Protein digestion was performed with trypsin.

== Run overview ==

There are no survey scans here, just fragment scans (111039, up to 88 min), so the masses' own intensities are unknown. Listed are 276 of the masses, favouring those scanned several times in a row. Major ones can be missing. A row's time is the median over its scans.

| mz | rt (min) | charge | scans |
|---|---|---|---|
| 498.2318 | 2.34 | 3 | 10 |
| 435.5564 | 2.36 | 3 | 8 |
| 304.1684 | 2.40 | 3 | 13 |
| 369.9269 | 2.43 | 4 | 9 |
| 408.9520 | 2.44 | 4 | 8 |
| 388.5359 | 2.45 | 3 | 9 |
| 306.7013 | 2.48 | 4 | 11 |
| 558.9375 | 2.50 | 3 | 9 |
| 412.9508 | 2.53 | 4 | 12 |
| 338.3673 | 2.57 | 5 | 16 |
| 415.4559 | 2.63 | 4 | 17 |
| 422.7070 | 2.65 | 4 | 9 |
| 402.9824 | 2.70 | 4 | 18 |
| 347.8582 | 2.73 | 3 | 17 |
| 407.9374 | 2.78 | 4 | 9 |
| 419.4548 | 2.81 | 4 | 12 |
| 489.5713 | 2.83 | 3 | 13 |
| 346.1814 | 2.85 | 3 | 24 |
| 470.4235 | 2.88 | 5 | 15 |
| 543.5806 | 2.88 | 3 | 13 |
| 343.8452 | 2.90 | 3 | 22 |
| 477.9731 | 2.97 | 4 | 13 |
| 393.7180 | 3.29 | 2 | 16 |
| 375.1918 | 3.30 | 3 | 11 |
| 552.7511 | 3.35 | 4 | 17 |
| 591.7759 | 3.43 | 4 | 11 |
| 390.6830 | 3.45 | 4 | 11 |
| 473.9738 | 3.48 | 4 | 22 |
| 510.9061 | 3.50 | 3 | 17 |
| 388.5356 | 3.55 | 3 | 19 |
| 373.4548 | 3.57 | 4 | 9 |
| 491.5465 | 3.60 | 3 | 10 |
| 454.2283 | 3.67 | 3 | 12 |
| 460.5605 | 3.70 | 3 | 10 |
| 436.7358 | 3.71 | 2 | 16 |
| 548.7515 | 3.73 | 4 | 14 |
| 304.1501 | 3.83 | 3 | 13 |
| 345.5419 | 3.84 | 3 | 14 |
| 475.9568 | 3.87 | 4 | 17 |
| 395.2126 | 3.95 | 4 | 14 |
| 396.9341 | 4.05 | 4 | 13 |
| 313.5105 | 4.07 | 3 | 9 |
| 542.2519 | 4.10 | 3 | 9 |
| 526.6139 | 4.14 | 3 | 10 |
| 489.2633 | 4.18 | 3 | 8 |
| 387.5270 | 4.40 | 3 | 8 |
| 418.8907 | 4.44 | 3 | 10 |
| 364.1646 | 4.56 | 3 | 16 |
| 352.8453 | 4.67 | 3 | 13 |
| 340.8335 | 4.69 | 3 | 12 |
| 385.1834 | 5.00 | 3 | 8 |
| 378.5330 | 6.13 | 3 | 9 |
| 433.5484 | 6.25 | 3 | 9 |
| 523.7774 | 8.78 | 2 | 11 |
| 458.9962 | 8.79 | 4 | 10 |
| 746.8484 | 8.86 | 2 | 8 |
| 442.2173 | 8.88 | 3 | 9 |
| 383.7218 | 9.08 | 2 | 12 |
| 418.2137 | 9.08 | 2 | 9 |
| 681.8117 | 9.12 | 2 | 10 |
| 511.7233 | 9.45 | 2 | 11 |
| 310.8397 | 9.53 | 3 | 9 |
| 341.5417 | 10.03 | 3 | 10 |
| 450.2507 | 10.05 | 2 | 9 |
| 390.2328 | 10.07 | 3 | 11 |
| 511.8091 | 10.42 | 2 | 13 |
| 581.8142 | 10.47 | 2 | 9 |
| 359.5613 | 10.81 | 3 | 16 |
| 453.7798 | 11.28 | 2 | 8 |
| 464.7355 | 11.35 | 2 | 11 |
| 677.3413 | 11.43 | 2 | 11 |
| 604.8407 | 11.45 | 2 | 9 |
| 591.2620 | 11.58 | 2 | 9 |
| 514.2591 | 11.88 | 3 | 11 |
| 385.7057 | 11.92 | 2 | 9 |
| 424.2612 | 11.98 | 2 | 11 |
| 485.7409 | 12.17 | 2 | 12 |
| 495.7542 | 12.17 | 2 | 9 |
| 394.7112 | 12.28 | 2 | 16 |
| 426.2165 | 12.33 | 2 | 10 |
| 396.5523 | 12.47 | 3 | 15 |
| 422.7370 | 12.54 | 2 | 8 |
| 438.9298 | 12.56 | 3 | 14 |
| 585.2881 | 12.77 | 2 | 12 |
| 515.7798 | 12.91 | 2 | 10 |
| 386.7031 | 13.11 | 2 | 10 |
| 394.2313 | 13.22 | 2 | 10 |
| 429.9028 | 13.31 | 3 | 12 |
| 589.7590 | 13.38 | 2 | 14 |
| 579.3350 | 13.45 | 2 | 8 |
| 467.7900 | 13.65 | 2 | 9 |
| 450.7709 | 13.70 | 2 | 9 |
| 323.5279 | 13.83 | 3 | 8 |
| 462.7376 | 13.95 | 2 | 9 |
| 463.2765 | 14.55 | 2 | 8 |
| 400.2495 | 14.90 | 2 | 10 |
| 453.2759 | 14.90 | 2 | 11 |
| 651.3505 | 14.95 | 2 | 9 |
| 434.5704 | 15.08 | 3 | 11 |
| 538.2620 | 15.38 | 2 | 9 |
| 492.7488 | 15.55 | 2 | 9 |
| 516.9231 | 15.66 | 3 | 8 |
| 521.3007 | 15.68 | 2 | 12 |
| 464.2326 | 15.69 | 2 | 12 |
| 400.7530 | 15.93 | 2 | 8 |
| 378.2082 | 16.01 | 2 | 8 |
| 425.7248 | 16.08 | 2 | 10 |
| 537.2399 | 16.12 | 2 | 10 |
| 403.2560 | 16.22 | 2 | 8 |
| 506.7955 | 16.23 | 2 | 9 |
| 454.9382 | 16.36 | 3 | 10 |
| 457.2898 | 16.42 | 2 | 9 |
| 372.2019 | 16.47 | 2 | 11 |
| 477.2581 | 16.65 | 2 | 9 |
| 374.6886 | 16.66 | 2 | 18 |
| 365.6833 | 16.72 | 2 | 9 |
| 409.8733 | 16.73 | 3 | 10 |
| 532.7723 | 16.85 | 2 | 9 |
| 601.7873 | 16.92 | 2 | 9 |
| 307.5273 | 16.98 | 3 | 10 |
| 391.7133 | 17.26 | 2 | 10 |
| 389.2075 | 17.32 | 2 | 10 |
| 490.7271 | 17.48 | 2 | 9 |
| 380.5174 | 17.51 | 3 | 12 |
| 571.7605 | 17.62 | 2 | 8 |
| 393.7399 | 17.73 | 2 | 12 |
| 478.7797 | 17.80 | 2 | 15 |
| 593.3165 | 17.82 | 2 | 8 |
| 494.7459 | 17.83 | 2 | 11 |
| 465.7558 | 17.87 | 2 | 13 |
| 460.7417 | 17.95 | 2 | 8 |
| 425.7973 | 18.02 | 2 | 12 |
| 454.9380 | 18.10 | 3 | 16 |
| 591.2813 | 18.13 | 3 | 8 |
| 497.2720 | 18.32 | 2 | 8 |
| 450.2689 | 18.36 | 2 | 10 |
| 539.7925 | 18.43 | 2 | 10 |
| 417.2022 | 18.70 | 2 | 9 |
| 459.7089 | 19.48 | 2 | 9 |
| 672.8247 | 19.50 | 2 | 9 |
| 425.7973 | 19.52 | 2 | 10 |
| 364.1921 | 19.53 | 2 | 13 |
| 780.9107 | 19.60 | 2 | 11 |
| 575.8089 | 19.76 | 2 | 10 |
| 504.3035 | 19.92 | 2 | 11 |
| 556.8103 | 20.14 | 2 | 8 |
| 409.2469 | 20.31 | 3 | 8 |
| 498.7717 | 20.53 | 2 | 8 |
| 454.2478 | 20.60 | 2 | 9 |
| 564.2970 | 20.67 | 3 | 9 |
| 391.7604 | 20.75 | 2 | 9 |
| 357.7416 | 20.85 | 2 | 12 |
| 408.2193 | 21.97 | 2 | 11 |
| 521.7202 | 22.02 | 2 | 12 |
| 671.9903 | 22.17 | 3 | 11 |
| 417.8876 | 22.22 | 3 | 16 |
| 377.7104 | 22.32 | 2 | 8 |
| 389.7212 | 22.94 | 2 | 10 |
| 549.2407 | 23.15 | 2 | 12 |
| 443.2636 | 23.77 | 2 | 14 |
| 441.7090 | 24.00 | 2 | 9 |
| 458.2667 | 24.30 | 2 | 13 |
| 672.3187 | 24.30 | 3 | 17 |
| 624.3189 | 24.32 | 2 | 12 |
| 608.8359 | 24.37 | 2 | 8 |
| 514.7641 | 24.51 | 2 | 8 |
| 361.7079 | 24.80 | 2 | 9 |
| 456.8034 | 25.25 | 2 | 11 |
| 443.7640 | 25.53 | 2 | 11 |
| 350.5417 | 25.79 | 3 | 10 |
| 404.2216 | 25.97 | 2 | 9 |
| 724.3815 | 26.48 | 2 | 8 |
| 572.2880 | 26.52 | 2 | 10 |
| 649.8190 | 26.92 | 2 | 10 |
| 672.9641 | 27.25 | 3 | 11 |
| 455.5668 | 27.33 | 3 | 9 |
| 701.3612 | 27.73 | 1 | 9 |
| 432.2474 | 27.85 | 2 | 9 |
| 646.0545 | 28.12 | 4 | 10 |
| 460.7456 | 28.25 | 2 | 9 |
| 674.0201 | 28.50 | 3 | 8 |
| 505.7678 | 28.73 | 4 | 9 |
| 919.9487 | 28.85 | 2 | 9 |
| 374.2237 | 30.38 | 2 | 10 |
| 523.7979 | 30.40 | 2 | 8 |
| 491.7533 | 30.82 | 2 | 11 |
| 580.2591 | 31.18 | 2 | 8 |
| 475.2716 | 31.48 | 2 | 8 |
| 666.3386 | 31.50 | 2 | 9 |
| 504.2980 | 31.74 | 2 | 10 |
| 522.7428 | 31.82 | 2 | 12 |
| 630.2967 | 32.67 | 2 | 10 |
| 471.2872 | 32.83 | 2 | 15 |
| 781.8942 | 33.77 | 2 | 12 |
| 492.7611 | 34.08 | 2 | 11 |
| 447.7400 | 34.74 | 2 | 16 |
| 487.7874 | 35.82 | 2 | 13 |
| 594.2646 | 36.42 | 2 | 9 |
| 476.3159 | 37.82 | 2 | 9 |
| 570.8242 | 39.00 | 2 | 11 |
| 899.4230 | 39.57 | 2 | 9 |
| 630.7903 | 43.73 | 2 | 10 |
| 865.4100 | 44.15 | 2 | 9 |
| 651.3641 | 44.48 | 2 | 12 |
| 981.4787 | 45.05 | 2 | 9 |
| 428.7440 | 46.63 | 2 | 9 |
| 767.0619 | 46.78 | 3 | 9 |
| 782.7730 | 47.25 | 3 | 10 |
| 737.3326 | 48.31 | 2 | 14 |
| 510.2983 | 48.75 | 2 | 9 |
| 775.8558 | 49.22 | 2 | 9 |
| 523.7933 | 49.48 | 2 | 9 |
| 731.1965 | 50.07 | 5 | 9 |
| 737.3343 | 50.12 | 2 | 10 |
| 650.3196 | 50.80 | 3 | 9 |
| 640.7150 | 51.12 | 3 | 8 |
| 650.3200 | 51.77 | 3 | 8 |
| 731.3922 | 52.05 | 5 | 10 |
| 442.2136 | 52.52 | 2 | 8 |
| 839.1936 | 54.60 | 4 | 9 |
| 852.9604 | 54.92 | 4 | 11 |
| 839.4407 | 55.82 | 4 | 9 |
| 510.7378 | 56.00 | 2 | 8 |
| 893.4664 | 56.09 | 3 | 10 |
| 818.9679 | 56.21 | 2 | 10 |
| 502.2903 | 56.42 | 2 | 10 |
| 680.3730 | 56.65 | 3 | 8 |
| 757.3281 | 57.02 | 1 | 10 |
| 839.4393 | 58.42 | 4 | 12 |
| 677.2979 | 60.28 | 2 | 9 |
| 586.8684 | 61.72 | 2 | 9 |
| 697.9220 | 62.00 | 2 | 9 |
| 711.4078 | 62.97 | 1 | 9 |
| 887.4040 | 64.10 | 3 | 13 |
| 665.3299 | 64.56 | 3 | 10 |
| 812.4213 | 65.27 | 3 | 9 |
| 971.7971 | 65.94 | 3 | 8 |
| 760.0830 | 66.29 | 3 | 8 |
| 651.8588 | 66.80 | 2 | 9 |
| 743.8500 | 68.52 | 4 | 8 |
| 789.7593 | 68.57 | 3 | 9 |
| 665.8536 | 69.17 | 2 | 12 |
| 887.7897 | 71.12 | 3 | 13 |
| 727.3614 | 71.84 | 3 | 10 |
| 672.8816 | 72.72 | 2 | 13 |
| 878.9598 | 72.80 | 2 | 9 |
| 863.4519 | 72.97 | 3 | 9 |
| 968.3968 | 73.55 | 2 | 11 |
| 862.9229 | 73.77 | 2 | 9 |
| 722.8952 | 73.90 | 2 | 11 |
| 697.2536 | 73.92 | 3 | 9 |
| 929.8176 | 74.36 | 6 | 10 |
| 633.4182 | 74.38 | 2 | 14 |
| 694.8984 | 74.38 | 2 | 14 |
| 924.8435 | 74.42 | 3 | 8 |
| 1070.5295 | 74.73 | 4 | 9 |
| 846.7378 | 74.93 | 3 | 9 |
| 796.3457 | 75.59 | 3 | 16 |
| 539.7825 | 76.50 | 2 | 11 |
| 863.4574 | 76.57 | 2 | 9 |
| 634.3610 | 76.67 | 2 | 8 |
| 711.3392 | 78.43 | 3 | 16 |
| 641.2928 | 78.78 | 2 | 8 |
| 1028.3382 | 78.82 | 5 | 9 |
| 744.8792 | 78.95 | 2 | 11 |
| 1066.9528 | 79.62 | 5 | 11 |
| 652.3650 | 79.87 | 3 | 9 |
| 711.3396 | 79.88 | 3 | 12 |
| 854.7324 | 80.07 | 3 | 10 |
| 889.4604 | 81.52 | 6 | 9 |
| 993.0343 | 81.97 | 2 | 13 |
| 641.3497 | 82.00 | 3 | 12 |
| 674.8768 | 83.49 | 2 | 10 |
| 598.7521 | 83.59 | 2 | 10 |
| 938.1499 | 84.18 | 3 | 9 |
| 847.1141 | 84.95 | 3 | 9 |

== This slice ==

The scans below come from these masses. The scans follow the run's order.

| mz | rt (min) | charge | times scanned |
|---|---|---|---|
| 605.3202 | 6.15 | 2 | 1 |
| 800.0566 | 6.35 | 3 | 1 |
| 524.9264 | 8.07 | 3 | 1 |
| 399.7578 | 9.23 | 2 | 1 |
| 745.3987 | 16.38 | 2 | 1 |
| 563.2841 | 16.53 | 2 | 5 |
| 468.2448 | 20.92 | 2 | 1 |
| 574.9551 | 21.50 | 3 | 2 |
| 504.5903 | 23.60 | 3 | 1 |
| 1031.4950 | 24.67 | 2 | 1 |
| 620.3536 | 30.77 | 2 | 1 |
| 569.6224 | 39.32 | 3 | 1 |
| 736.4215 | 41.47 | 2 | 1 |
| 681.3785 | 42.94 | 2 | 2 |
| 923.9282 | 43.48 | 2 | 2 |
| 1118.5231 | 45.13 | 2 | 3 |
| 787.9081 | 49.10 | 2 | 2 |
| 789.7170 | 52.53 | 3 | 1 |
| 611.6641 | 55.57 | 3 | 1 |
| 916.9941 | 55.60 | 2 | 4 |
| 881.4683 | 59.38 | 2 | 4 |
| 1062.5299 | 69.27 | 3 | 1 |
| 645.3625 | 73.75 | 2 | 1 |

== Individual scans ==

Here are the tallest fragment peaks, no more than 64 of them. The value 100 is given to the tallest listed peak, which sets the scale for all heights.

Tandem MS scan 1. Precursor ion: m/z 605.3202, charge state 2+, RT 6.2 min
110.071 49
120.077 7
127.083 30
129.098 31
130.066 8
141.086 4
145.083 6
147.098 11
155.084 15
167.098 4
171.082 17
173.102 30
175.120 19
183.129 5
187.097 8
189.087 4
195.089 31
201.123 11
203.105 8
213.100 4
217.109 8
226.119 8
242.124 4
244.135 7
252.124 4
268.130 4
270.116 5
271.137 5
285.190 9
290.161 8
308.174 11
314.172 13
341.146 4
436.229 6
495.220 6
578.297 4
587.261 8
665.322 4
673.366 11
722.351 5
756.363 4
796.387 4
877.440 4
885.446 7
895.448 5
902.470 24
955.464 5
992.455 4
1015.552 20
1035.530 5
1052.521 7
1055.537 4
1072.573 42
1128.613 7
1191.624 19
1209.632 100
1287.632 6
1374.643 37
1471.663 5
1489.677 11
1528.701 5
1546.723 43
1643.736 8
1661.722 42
Best candidate: HGIQTGAGVVDR
Match probability: 99%
What each peak is: 1209.632: precursor | 110.071: immonium H | 1072.573: y11 | 195.089: b2 | 902.470: y9 | 1015.552: y10 | 175.120: y1 | 314.172: internal-VVD | 308.174: b3 | 673.366: y7 | 290.161: b3-H2O | 885.446: y9-NH3 | 436.229: b4 | 722.351: b8 | 1035.530: b11 | 1055.537: y11-NH3

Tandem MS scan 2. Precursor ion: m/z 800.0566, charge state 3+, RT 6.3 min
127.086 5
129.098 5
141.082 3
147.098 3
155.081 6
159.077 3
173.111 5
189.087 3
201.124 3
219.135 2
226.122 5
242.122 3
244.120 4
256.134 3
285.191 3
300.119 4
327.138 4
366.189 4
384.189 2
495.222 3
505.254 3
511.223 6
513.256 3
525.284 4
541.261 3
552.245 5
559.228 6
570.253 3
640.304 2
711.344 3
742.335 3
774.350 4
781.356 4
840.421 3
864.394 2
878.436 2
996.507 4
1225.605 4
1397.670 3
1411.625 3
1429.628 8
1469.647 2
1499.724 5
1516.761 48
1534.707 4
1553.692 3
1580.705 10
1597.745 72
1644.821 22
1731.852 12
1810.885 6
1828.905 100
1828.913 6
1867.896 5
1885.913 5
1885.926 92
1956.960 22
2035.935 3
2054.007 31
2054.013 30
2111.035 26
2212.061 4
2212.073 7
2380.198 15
Best candidate: GETGPAGPSGAP[+15.9949]GPAGSRGPP[+15.9949]GPQGPR
Match probability: 30%
Also possible: none of these, 70%
What each peak is: 1828.905: y20 | 1885.926: y21 | 1516.761: y16 | 2054.013: y23 | 2111.035: y24 | 1956.960: y22 | 1644.821: y18 | 1731.852: y19 | 2212.073: y25 | 1810.885: y20-H2O | 155.081: internal-GP | 1499.724: y16-NH3 | 552.245: b7-H2O | 127.086: internal-GP-CO | 495.222: b6-H2O | 570.253: b7 | 159.077: a2

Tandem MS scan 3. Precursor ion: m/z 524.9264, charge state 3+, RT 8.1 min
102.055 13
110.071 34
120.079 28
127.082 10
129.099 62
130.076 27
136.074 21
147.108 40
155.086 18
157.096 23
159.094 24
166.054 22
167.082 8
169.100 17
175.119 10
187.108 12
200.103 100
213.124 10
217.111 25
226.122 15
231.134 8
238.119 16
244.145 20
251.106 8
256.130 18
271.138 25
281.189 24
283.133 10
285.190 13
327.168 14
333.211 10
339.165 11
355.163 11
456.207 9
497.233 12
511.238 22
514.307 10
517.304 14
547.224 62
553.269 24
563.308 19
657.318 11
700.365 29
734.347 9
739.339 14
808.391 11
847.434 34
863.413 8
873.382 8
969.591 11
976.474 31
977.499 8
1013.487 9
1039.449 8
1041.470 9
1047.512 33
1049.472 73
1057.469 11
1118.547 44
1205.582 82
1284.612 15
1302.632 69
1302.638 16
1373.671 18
Best candidate: AQAPSAAEFHTESVK
Match probability: 99%
What each peak is: 200.103: b2 | 1205.582: y11 | 1302.632: y12 | 1118.547: y10 | 110.071: immonium H | 847.434: y7 | 1047.512: y9 | 976.474: y8 | 700.365: y6 | 120.079: immonium F | 271.138: b3 | 563.308: y5 | 1373.671: y13 | 256.130: internal-APS | 238.119: internal-APS-H2O | 1284.612: y12-H2O | 327.168: internal-APSA | 102.055: immonium E | 187.108: internal-SV | 333.211: y3 | 456.207: internal-PSAAE

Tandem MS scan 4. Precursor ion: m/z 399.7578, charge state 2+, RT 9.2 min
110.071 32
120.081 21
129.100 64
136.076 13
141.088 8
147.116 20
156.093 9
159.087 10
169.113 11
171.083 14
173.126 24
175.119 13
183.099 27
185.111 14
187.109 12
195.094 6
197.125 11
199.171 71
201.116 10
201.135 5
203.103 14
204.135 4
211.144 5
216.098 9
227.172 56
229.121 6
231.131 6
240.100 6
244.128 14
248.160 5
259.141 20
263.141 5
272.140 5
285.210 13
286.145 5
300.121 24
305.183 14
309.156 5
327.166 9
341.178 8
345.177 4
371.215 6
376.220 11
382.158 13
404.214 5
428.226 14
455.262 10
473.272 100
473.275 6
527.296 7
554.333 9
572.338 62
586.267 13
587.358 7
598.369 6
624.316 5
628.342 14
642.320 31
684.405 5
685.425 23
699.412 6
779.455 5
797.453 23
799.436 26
Best candidate: ILVPAGTK
Match probability: 99%
What each peak is: 473.272: y5 | 572.338: y6 | 227.172: b2 | 685.425: y7 | 147.116: y1 | 305.183: y3 | 376.220: y4 | 455.262: y5-H2O | 327.166: internal-PAGT | 554.333: y6-H2O | 231.131: y2-NH3 | 248.160: y2

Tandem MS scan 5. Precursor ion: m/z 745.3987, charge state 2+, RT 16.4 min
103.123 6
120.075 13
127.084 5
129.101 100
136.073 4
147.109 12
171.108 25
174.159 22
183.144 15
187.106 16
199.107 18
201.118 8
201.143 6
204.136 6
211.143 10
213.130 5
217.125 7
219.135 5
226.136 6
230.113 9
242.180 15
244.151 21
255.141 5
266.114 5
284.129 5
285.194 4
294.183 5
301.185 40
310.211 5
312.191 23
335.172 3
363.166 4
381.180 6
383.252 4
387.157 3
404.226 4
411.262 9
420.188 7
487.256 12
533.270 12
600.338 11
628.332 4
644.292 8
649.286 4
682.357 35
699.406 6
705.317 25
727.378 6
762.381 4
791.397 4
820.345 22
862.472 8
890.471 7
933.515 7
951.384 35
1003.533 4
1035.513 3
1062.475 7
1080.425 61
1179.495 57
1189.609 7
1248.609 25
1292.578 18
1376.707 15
Best candidate: LKADEAYVIGEPGK
Match probability: 99%
What each peak is: 129.101: y1-H2O | 301.185: y3 | 1248.609: y12 | 187.106: y2-NH3 | 1376.707: y13 | 487.256: y5 | 600.338: y6 | 862.472: y8 | 933.515: y9 | 1189.609: b11 | 890.471: b8 | 699.406: y7 | 204.136: y2 | 791.397: b7 | 1003.533: b9 | 136.073: immonium Y | 628.332: b6
Likely co-fragmented peptide: TPIVEMDGDEQTR, 2+, precursor 745.84. Ions: 199.107: b2 | 312.191: b3 | 404.226: y3 | 411.262: b4 | 533.270: y4 | 705.317: y6 | 820.345: y7 | 951.384: y8 | 1080.425: y9 | 1179.495: y10 | 1292.578: y11

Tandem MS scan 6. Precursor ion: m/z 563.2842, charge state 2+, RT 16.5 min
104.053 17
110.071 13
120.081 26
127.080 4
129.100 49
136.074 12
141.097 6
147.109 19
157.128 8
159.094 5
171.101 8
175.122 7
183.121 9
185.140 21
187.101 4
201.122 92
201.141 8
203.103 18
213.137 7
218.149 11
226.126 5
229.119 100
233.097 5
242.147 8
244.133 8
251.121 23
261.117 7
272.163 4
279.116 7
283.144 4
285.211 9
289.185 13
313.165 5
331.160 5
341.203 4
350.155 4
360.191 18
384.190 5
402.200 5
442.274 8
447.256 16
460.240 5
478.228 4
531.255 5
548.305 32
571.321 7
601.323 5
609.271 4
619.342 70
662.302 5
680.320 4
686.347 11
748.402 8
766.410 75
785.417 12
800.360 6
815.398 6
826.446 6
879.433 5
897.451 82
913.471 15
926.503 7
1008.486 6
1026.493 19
Best candidate: VEMFATSAAAK
Match probability: 99%
What each peak is: 229.119: b2 | 201.122: a2 | 897.451: y9 | 766.410: y8 | 619.342: y7 | 548.305: y6 | 120.081: immonium F | 251.121: internal-MF-CO | 1026.493: y10 | 104.053: immonium M | 447.256: y5 | 289.185: y3 | 218.149: y2 | 748.402: y8-H2O | 279.116: internal-MF | 1008.486: y10-H2O | 331.160: internal-ATSA | 879.433: y9-H2O | 350.155: internal-MFA | 272.163: y3-NH3
Likely co-fragmented peptide: VIQVDEPAVR, 2+, precursor 563.32. Ions: 571.321: y5 | 686.347: y6 | 785.417: y7 | 913.471: y8

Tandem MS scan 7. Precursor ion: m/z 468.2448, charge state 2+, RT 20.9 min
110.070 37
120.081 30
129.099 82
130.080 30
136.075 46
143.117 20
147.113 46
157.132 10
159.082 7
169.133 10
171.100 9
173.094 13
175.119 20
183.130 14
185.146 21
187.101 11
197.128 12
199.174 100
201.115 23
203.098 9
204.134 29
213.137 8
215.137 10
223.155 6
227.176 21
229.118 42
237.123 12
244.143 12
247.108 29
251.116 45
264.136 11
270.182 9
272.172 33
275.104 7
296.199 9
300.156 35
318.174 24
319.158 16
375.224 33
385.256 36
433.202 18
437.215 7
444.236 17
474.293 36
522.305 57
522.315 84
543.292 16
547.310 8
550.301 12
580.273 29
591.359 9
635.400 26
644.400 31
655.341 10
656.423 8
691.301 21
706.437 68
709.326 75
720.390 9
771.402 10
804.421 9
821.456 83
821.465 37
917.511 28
Best candidate: LLEFNN[+0.9840]GK
Match probability: 85%
Also possible: LLEFN[+0.9840]NGK, 10%
These differ only in where the modification sits.
What each peak is (best match): 709.326: y6 | 147.113: y1 | 120.081: immonium F | 204.134: y2 | 580.273: y5 | 691.301: y6-H2O | 227.176: b2 | 433.202: y4 | 319.158: y3

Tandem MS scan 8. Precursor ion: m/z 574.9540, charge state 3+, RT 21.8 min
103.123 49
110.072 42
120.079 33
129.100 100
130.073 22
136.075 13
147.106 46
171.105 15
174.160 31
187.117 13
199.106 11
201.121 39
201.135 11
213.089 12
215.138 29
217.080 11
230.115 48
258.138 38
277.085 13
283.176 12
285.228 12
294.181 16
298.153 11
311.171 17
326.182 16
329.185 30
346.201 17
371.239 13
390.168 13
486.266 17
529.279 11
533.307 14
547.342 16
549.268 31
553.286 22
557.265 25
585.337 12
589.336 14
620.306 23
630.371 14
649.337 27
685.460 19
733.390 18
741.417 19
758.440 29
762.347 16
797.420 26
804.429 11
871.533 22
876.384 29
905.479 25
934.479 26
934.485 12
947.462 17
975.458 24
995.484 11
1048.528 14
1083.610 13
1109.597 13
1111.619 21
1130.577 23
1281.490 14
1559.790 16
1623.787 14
Best candidate: VPESHPDVNVVDLM[+15.9949]R
Match probability: 90%
What each peak is: 110.072: immonium H | 649.337: y5 | 975.458: b9 | 947.462: a9 | 486.266: y4-CH4SO | 1559.790: y14-CH4SO | 762.347: b7 | 1623.787: y14 | 1109.597: y10-CH4SO | 371.239: y3-CH4SO | 585.337: y5-CH4SO

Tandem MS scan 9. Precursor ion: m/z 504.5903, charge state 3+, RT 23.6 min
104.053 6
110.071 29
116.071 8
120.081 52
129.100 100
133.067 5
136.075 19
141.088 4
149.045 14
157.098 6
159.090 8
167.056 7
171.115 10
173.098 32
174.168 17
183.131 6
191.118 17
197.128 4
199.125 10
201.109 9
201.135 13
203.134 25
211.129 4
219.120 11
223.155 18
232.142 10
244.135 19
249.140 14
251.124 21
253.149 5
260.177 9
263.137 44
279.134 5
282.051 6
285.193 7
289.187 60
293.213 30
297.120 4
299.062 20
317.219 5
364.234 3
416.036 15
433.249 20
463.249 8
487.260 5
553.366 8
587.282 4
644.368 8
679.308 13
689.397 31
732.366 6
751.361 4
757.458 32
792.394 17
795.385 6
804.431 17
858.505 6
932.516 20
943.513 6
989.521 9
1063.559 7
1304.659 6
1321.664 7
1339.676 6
Best candidate: TAEFMKDPQFVAK
Match probability: 99%
What each peak is: 120.081: immonium F | 689.397: y6 | 932.516: y8 | 804.431: y7 | 1321.664: y11-H2O | 1063.559: y9 | 1339.676: y11 | 104.053: immonium M | 317.219: y3

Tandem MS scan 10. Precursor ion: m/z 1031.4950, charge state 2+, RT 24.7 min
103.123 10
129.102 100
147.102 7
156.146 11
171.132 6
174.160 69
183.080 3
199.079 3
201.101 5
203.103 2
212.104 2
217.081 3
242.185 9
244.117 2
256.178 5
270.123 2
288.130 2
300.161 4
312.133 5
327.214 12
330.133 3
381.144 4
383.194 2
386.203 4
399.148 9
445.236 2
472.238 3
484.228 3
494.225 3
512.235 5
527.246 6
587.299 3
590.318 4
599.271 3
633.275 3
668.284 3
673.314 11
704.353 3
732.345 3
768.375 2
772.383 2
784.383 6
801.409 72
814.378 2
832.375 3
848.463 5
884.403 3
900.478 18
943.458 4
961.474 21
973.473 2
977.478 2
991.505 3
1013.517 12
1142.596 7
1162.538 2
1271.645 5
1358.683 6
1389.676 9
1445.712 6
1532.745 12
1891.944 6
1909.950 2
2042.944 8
Best candidate: EAESISSSEEIVPNSVEQK
Match probability: 99%
What each peak is: 129.102: y1-H2O | 801.409: y7 | 900.478: y8 | 1532.745: y14 | 399.148: b4-H2O | 1142.596: y10 | 527.246: internal-PNSVE | 784.383: y7-NH3 | 1358.683: y12 | 1445.712: y13 | 512.235: b5-H2O | 1271.645: y11 | 386.203: y3-H2O | 590.318: y5 | 183.080: b2-H2O | 704.353: y6 | 599.271: b6-H2O | 330.133: b3

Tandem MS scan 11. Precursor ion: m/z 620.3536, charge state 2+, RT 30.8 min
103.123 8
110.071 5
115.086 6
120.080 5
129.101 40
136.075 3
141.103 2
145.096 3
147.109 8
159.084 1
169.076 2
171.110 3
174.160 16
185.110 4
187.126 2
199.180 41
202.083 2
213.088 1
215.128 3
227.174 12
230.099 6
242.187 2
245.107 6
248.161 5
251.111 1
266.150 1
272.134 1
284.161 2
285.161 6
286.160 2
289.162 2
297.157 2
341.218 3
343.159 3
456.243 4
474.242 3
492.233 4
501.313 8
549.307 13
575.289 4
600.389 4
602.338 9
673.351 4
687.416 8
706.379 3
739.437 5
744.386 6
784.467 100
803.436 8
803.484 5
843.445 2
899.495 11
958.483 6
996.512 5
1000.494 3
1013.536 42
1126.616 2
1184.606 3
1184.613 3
Best candidate: LINDPSVVLNR
Match probability: 99%
What each peak is: 784.467: y7 | 1013.536: y9 | 199.180: a2 | 227.174: b2 | 899.495: y8 | 687.416: y6 | 501.313: y4 | 996.512: y9-NH3 | 600.389: y5 | 456.243: b4 | 341.218: b3 | 343.159: internal-IND | 1126.616: y10 | 289.162: y2 | 284.161: internal-PSV | 266.150: internal-PSV-H2O | 213.088: internal-DP | 272.134: y2-NH3
Likely co-fragmented peptide: KATETAAAVDVPALEM[+15.9949]VK, 3+, precursor 620.66. Ions: 673.351: b7 | 706.379: y6 | 744.386: b8 | 803.436: y7 | 958.483: b10

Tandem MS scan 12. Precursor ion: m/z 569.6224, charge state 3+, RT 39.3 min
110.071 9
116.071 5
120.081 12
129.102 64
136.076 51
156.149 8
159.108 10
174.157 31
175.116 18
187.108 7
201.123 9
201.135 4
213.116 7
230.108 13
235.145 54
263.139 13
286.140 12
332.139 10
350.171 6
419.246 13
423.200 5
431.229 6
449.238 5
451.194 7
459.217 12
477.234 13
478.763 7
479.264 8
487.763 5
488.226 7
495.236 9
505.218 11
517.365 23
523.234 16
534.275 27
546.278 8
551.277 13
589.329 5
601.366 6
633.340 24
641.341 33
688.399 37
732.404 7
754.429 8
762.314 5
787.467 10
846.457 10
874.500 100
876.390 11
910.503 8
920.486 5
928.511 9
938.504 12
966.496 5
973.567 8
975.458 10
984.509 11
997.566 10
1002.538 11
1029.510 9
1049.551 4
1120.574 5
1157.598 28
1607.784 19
Against scan 8, this peptide measures about 15.99 Da lighter. Shared peaks include that scan's b9. Shifted by that mass: scan 8's y5 to 633.340, y14 to 1607.784.
Best candidate: VPESHPDVNVVDLMR
Match probability: 99%
What each peak is: 1157.598: y10 | 534.275: y4 | 633.340: y5 | 1607.784: y14 | 175.116: y1 | 419.246: y3 | 846.457: y7 | 975.458: b9 | 110.071: immonium H | 732.404: y6 | 488.226: b9++

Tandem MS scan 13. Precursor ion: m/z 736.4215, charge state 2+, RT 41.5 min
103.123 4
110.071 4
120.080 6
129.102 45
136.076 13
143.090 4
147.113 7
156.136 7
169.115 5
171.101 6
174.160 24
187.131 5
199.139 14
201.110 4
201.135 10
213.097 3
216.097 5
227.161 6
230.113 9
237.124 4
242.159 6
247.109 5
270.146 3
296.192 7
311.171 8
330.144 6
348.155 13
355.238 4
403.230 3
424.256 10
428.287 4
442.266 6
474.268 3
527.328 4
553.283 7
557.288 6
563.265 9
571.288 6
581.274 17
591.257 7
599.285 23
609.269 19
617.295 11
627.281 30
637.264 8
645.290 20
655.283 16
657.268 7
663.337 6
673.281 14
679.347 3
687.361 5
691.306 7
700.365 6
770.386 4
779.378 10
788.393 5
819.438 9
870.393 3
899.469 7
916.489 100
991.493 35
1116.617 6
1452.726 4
Best candidate: LLQSLPPTFNVNK isolated at M+1
Match probability: 99%
What each peak is: 916.489: y8 | 129.102: y1-H2O | 424.256: b4-H2O | 819.438: y7 | 899.469: y8-NH3 | 147.113: y1 | 120.080: immonium F | 1116.617: y10 | 442.266: b4 | 355.238: b3 | 474.268: y4

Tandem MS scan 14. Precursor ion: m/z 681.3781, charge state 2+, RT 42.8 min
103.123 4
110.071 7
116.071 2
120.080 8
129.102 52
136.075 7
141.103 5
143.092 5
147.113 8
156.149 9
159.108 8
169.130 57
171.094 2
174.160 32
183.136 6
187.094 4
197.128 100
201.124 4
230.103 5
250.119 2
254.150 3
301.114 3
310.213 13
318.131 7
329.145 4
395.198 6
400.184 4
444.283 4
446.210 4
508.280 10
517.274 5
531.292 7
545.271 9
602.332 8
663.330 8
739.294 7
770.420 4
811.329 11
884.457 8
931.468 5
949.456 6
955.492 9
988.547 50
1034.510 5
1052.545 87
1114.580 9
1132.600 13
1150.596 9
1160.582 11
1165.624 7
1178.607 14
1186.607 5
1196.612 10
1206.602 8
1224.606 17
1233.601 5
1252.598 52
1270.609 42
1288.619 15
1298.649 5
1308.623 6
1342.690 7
Best candidate: PVIPAYNVLM[+15.9949]TK
Match probability: 99%
What each peak is: 197.128: b2 | 1052.545: y9 | 129.102: y1-H2O | 988.547: y9-CH4SO | 310.213: b3 | 508.280: y4 | 545.271: internal-PAYNV | 955.492: y8 | 884.457: y7 | 147.113: y1 | 136.075: immonium Y | 1165.624: y10 | 395.198: y3 | 444.283: y4-CH4SO

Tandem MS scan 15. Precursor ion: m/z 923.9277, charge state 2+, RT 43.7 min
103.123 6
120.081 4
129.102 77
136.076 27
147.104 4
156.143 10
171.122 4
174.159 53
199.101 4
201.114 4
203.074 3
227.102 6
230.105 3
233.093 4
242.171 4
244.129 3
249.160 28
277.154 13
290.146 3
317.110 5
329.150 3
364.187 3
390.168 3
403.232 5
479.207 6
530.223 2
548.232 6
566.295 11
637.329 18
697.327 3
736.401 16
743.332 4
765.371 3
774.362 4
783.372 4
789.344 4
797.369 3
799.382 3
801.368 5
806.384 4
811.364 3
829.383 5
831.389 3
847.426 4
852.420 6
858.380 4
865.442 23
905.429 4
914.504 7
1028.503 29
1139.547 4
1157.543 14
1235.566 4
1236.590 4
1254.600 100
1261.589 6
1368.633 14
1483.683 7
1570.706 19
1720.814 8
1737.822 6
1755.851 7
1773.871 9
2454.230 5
Best candidate: YLSDNPEYEVAYLDR
Match probability: 99%
What each peak is: 1254.600: y10 | 1028.503: y8 | 249.160: a2 | 136.076: immonium Y | 865.442: y7 | 1570.706: y13 | 637.329: y5 | 736.401: y6 | 1368.633: y11 | 1157.543: y9 | 277.154: b2 | 566.295: y4 | 1483.683: y12 | 227.102: internal-PE | 317.110: internal-SDN | 403.232: y3 | 1139.547: y9-H2O | 1236.590: y10-H2O | 847.426: y7-H2O | 390.168: internal-PEY | 364.187: b3 | 290.146: y2

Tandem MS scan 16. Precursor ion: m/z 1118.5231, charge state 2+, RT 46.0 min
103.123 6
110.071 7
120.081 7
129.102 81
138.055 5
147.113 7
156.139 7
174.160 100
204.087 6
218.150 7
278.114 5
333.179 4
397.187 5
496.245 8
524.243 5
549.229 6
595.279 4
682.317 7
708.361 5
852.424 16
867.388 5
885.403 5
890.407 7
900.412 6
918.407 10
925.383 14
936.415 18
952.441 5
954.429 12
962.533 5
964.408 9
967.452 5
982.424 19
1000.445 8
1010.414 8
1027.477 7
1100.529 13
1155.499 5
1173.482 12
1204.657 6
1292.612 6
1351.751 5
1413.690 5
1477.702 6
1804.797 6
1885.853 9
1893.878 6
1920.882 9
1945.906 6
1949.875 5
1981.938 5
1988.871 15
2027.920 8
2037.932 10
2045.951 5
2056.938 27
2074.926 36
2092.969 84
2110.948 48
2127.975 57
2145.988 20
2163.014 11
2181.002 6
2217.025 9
Best candidate: GYGFVSFGQQEQAQLAM[+15.9949]ETK isolated at M+1
Match probability: 75%
Also possible: none of these, 25%
What each peak is: 129.102: y1-H2O | 120.081: immonium F | 147.113: y1 | 1477.702: y13 | 1292.612: y11 | 278.114: b3 | 524.243: b5 | 708.361: y6 | 595.279: y5

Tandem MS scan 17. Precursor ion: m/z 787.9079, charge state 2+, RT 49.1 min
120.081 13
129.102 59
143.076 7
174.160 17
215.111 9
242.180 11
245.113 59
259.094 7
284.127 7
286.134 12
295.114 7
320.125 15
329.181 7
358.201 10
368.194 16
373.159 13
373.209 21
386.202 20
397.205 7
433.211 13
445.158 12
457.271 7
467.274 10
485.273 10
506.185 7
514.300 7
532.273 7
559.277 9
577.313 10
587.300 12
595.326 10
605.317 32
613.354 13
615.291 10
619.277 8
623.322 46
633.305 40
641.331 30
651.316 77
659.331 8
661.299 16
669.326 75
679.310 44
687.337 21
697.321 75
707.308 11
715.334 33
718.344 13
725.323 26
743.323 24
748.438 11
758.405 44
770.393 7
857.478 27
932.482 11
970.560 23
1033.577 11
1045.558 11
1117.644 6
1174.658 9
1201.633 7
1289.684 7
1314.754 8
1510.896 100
Best candidate: ADVDGFLVGGASLKPE
Match probability: 99%
What each peak is: 245.113: y2 | 758.405: y8 | 857.478: y9 | 970.560: y10 | 373.209: y3 | 120.081: immonium F | 718.344: b7 | 1174.658: y12 | 1289.684: y13 | 1117.644: y11

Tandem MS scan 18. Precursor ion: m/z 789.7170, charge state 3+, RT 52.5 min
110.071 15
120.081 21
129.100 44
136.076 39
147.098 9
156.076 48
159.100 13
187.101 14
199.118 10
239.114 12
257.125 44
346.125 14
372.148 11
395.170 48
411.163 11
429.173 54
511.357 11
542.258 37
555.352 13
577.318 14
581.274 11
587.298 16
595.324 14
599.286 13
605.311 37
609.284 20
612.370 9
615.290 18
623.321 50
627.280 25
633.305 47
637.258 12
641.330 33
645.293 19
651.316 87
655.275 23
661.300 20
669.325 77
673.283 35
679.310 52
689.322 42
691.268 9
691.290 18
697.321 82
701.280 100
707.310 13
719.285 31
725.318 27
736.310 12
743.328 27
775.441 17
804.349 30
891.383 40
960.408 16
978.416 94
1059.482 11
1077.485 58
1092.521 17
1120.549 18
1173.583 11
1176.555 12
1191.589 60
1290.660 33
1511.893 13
Best candidate: LKDVVGYTEDAVVSSDFLGDTH
Match probability: 99%
What each peak is: 978.416: y9 | 1191.589: b11 | 1077.485: y10 | 429.173: y4 | 156.076: y1 | 257.125: y2 | 689.322: y6 | 891.383: y8 | 136.076: immonium Y | 542.258: y5 | 1290.660: b12 | 804.349: y7 | 120.081: immonium F | 615.290: y12-H2O++ | 1120.549: b10 | 775.441: b7 | 960.408: y9-H2O | 587.298: b11-H2O++ | 110.071: immonium H | 346.125: internal-TED | 555.352: b5 | 239.114: y2-H2O | 1176.555: y11 | 1173.583: b11-H2O | 372.148: y3 | 1059.482: y10-H2O | 411.163: y4-H2O | 612.370: b6

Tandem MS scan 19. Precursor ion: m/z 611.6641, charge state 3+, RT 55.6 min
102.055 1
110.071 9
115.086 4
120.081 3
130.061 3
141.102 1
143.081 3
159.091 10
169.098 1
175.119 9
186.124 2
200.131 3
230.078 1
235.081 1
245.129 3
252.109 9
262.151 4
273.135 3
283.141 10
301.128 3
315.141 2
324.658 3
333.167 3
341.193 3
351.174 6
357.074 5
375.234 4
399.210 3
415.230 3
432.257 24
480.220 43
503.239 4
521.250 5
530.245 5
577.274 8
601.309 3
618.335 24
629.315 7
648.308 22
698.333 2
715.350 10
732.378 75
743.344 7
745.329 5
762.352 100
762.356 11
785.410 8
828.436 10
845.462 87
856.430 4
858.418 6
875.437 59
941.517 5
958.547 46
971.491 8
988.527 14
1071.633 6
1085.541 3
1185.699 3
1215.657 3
Best candidate: HNVEPANILINWGLSR
Match probability: 99%
What each peak is: 762.352: b7 | 845.462: y7 | 732.378: y6 | 875.437: b8 | 958.547: y8 | 480.220: b4 | 618.335: y5 | 432.257: y4 | 648.308: b6 | 988.527: b9 | 159.091: immonium W | 715.350: y6-NH3 | 828.436: y7-NH3 | 283.141: internal-PAN | 110.071: immonium H | 252.109: b2 | 175.119: y1 | 971.491: b9-NH3 | 577.274: b5 | 858.418: b8-NH3 | 1071.633: y9 | 351.174: b3 | 941.517: y8-NH3 | 745.329: b7-NH3 | 262.151: y2 | 375.234: y3 | 324.658: b6++ | 273.135: internal-NW-CO | 301.128: internal-NW | 333.167: b3-H2O | 1215.657: b11 | 601.309: y5-NH3 | 415.230: y4-NH3 | 235.081: b2-NH3 | 169.098: internal-PA | 141.102: internal-PA-CO | 102.055: immonium E

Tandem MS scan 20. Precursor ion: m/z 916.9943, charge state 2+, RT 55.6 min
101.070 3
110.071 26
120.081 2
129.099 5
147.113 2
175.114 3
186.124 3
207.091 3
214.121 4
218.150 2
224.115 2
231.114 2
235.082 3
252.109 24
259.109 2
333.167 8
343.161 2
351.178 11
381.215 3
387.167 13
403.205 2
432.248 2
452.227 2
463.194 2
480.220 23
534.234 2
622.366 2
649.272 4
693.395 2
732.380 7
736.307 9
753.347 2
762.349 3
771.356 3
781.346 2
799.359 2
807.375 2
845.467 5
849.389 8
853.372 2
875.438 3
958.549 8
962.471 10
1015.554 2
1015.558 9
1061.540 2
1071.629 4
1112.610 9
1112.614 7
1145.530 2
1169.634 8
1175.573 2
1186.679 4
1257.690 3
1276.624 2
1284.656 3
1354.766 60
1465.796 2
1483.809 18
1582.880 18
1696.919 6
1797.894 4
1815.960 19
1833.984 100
Same neutral mass as scan 19, at another charge and at about the same time. Recurring here: that scan's b3, b4, b7, b8, y6, y7, y8 and y9.
Best candidate: HNVEPANILINWGLSR
Match probability: 99%
What each peak is: 110.071: immonium H | 252.109: b2 | 480.220: b4 | 351.178: b3 | 958.549: y8 | 333.167: b3-H2O | 732.380: y6 | 845.467: y7 | 1071.629: y9 | 875.438: b8 | 762.349: b7 | 235.082: b2-NH3 | 463.194: b4-NH3 | 452.227: a4 | 343.161: internal-NVE | 224.115: a2
Likely co-fragmented peptide: QFQFDGPPPQAGAIYAK, 2+, precursor 917.96. Ions: 147.113: y1 | 218.150: y2 | 381.215: y3 | 693.395: y7 | 1015.558: y10 | 1112.610: y11 | 1169.634: y12 | 1284.656: y13

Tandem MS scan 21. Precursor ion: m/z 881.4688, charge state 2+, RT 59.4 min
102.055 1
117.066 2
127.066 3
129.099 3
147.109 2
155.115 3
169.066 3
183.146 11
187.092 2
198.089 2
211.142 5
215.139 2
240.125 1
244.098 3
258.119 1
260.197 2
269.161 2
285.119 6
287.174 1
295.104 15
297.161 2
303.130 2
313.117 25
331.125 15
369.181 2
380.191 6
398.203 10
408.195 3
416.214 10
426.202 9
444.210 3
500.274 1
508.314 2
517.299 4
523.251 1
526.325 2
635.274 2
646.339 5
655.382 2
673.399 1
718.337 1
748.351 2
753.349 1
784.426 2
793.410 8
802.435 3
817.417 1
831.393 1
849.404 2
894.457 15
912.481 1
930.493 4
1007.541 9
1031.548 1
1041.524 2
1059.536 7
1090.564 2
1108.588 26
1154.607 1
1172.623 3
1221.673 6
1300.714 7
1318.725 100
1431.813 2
Best candidate: EGGSIPITLTFEQELK
Match probability: 99%
What each peak is: 1318.725: y11 | 1108.588: y9 | 313.117: b4-H2O | 331.125: b4 | 894.457: y7 | 416.214: a5 | 426.202: b5-H2O | 1007.541: y8 | 793.410: y6 | 1300.714: y11-H2O | 1221.673: y10 | 211.142: internal-IP | 646.339: y5 | 517.299: y4 | 444.210: b5 | 526.325: internal-PITLT | 215.139: internal-IT | 303.130: a4 | 260.197: y2 | 1431.813: y12 | 500.274: y4-NH3 | 102.055: a1 | 523.251: b6-H2O

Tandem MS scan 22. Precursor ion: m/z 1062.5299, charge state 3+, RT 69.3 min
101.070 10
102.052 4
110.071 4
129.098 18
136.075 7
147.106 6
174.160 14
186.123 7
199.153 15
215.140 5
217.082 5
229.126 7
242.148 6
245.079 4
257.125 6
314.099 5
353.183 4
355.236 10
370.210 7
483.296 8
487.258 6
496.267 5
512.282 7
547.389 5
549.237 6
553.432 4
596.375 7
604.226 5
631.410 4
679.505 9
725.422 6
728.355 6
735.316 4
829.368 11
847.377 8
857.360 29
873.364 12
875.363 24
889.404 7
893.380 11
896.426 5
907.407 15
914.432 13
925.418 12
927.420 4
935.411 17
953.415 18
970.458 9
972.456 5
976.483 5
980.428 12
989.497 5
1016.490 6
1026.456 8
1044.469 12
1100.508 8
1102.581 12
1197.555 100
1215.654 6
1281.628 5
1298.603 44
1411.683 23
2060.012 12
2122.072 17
Best candidate: ILQQLEVDYIDESEVLTPADWSEHIDK
Match probability: 90%
What each peak is: 1197.555: y10 | 1298.603: y11 | 1411.683: y12 | 914.432: y7 | 1102.581: b9 | 101.070: immonium Q | 355.236: b3 | 483.296: b4 | 1100.508: y9 | 136.075: immonium Y | 512.282: y4 | 370.210: internal-LQQ | 596.375: b5 | 728.355: y6 | 725.422: b6 | 1215.654: b10 | 896.426: y7-H2O | 110.071: immonium H

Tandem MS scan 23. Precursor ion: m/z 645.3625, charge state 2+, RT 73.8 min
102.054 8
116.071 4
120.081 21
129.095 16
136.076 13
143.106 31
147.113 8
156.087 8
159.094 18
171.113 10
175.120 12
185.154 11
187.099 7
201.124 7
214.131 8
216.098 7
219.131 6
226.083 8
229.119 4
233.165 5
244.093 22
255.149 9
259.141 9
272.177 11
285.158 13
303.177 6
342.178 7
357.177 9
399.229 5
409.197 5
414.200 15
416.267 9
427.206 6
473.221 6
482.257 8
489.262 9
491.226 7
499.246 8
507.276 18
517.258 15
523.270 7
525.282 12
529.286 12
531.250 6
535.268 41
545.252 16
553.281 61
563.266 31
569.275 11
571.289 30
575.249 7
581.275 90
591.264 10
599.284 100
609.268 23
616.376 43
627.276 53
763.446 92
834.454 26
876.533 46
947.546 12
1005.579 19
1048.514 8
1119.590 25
Best candidate: GLNELFSILQR
Match probability: 99%
What each peak is: 763.446: y6 | 876.533: y7 | 616.376: y5 | 120.081: immonium F | 1005.579: y8 | 414.200: b4 | 285.158: b3 | 175.120: y1 | 171.113: b2 | 357.177: internal-LNE | 416.267: y3 | 303.177: y2 | 399.229: y3-NH3

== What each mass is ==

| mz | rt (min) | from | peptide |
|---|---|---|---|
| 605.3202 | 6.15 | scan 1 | HGIQTGAGVVDR |
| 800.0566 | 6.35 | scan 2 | GETGPAGPSGAP[+15.9949]GPAGSRGPP[+15.9949]GPQGPR (only a guess) |
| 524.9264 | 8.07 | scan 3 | AQAPSAAEFHTESVK |
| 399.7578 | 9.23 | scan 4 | ILVPAGTK |
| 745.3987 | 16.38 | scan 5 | LKADEAYVIGEPGK |
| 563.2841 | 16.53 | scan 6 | VEMFATSAAAK |
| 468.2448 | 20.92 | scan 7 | LLEFNN[+0.9840]GK (site uncertain) |
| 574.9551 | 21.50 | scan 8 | VPESHPDVNVVDLM[+15.9949]R |
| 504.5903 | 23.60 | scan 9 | TAEFMKDPQFVAK |
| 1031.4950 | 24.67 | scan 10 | EAESISSSEEIVPNSVEQK |
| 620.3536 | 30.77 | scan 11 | LINDPSVVLNR |
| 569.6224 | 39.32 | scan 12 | VPESHPDVNVVDLMR |
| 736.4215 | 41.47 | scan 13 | LLQSLPPTFNVNK isolated at M+1 |
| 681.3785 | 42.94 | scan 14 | PVIPAYNVLM[+15.9949]TK |
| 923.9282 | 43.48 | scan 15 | YLSDNPEYEVAYLDR |
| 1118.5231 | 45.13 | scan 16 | GYGFVSFGQQEQAQLAM[+15.9949]ETK isolated at M+1 (uncertain) |
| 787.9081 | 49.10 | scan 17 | ADVDGFLVGGASLKPE |
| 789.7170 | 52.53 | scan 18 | LKDVVGYTEDAVVSSDFLGDTH |
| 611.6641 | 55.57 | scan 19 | HNVEPANILINWGLSR |
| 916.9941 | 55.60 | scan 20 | HNVEPANILINWGLSR |
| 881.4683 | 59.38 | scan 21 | EGGSIPITLTFEQELK |
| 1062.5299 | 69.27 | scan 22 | ILQQLEVDYIDESEVLTPADWSEHIDK |
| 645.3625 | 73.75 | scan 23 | GLNELFSILQR |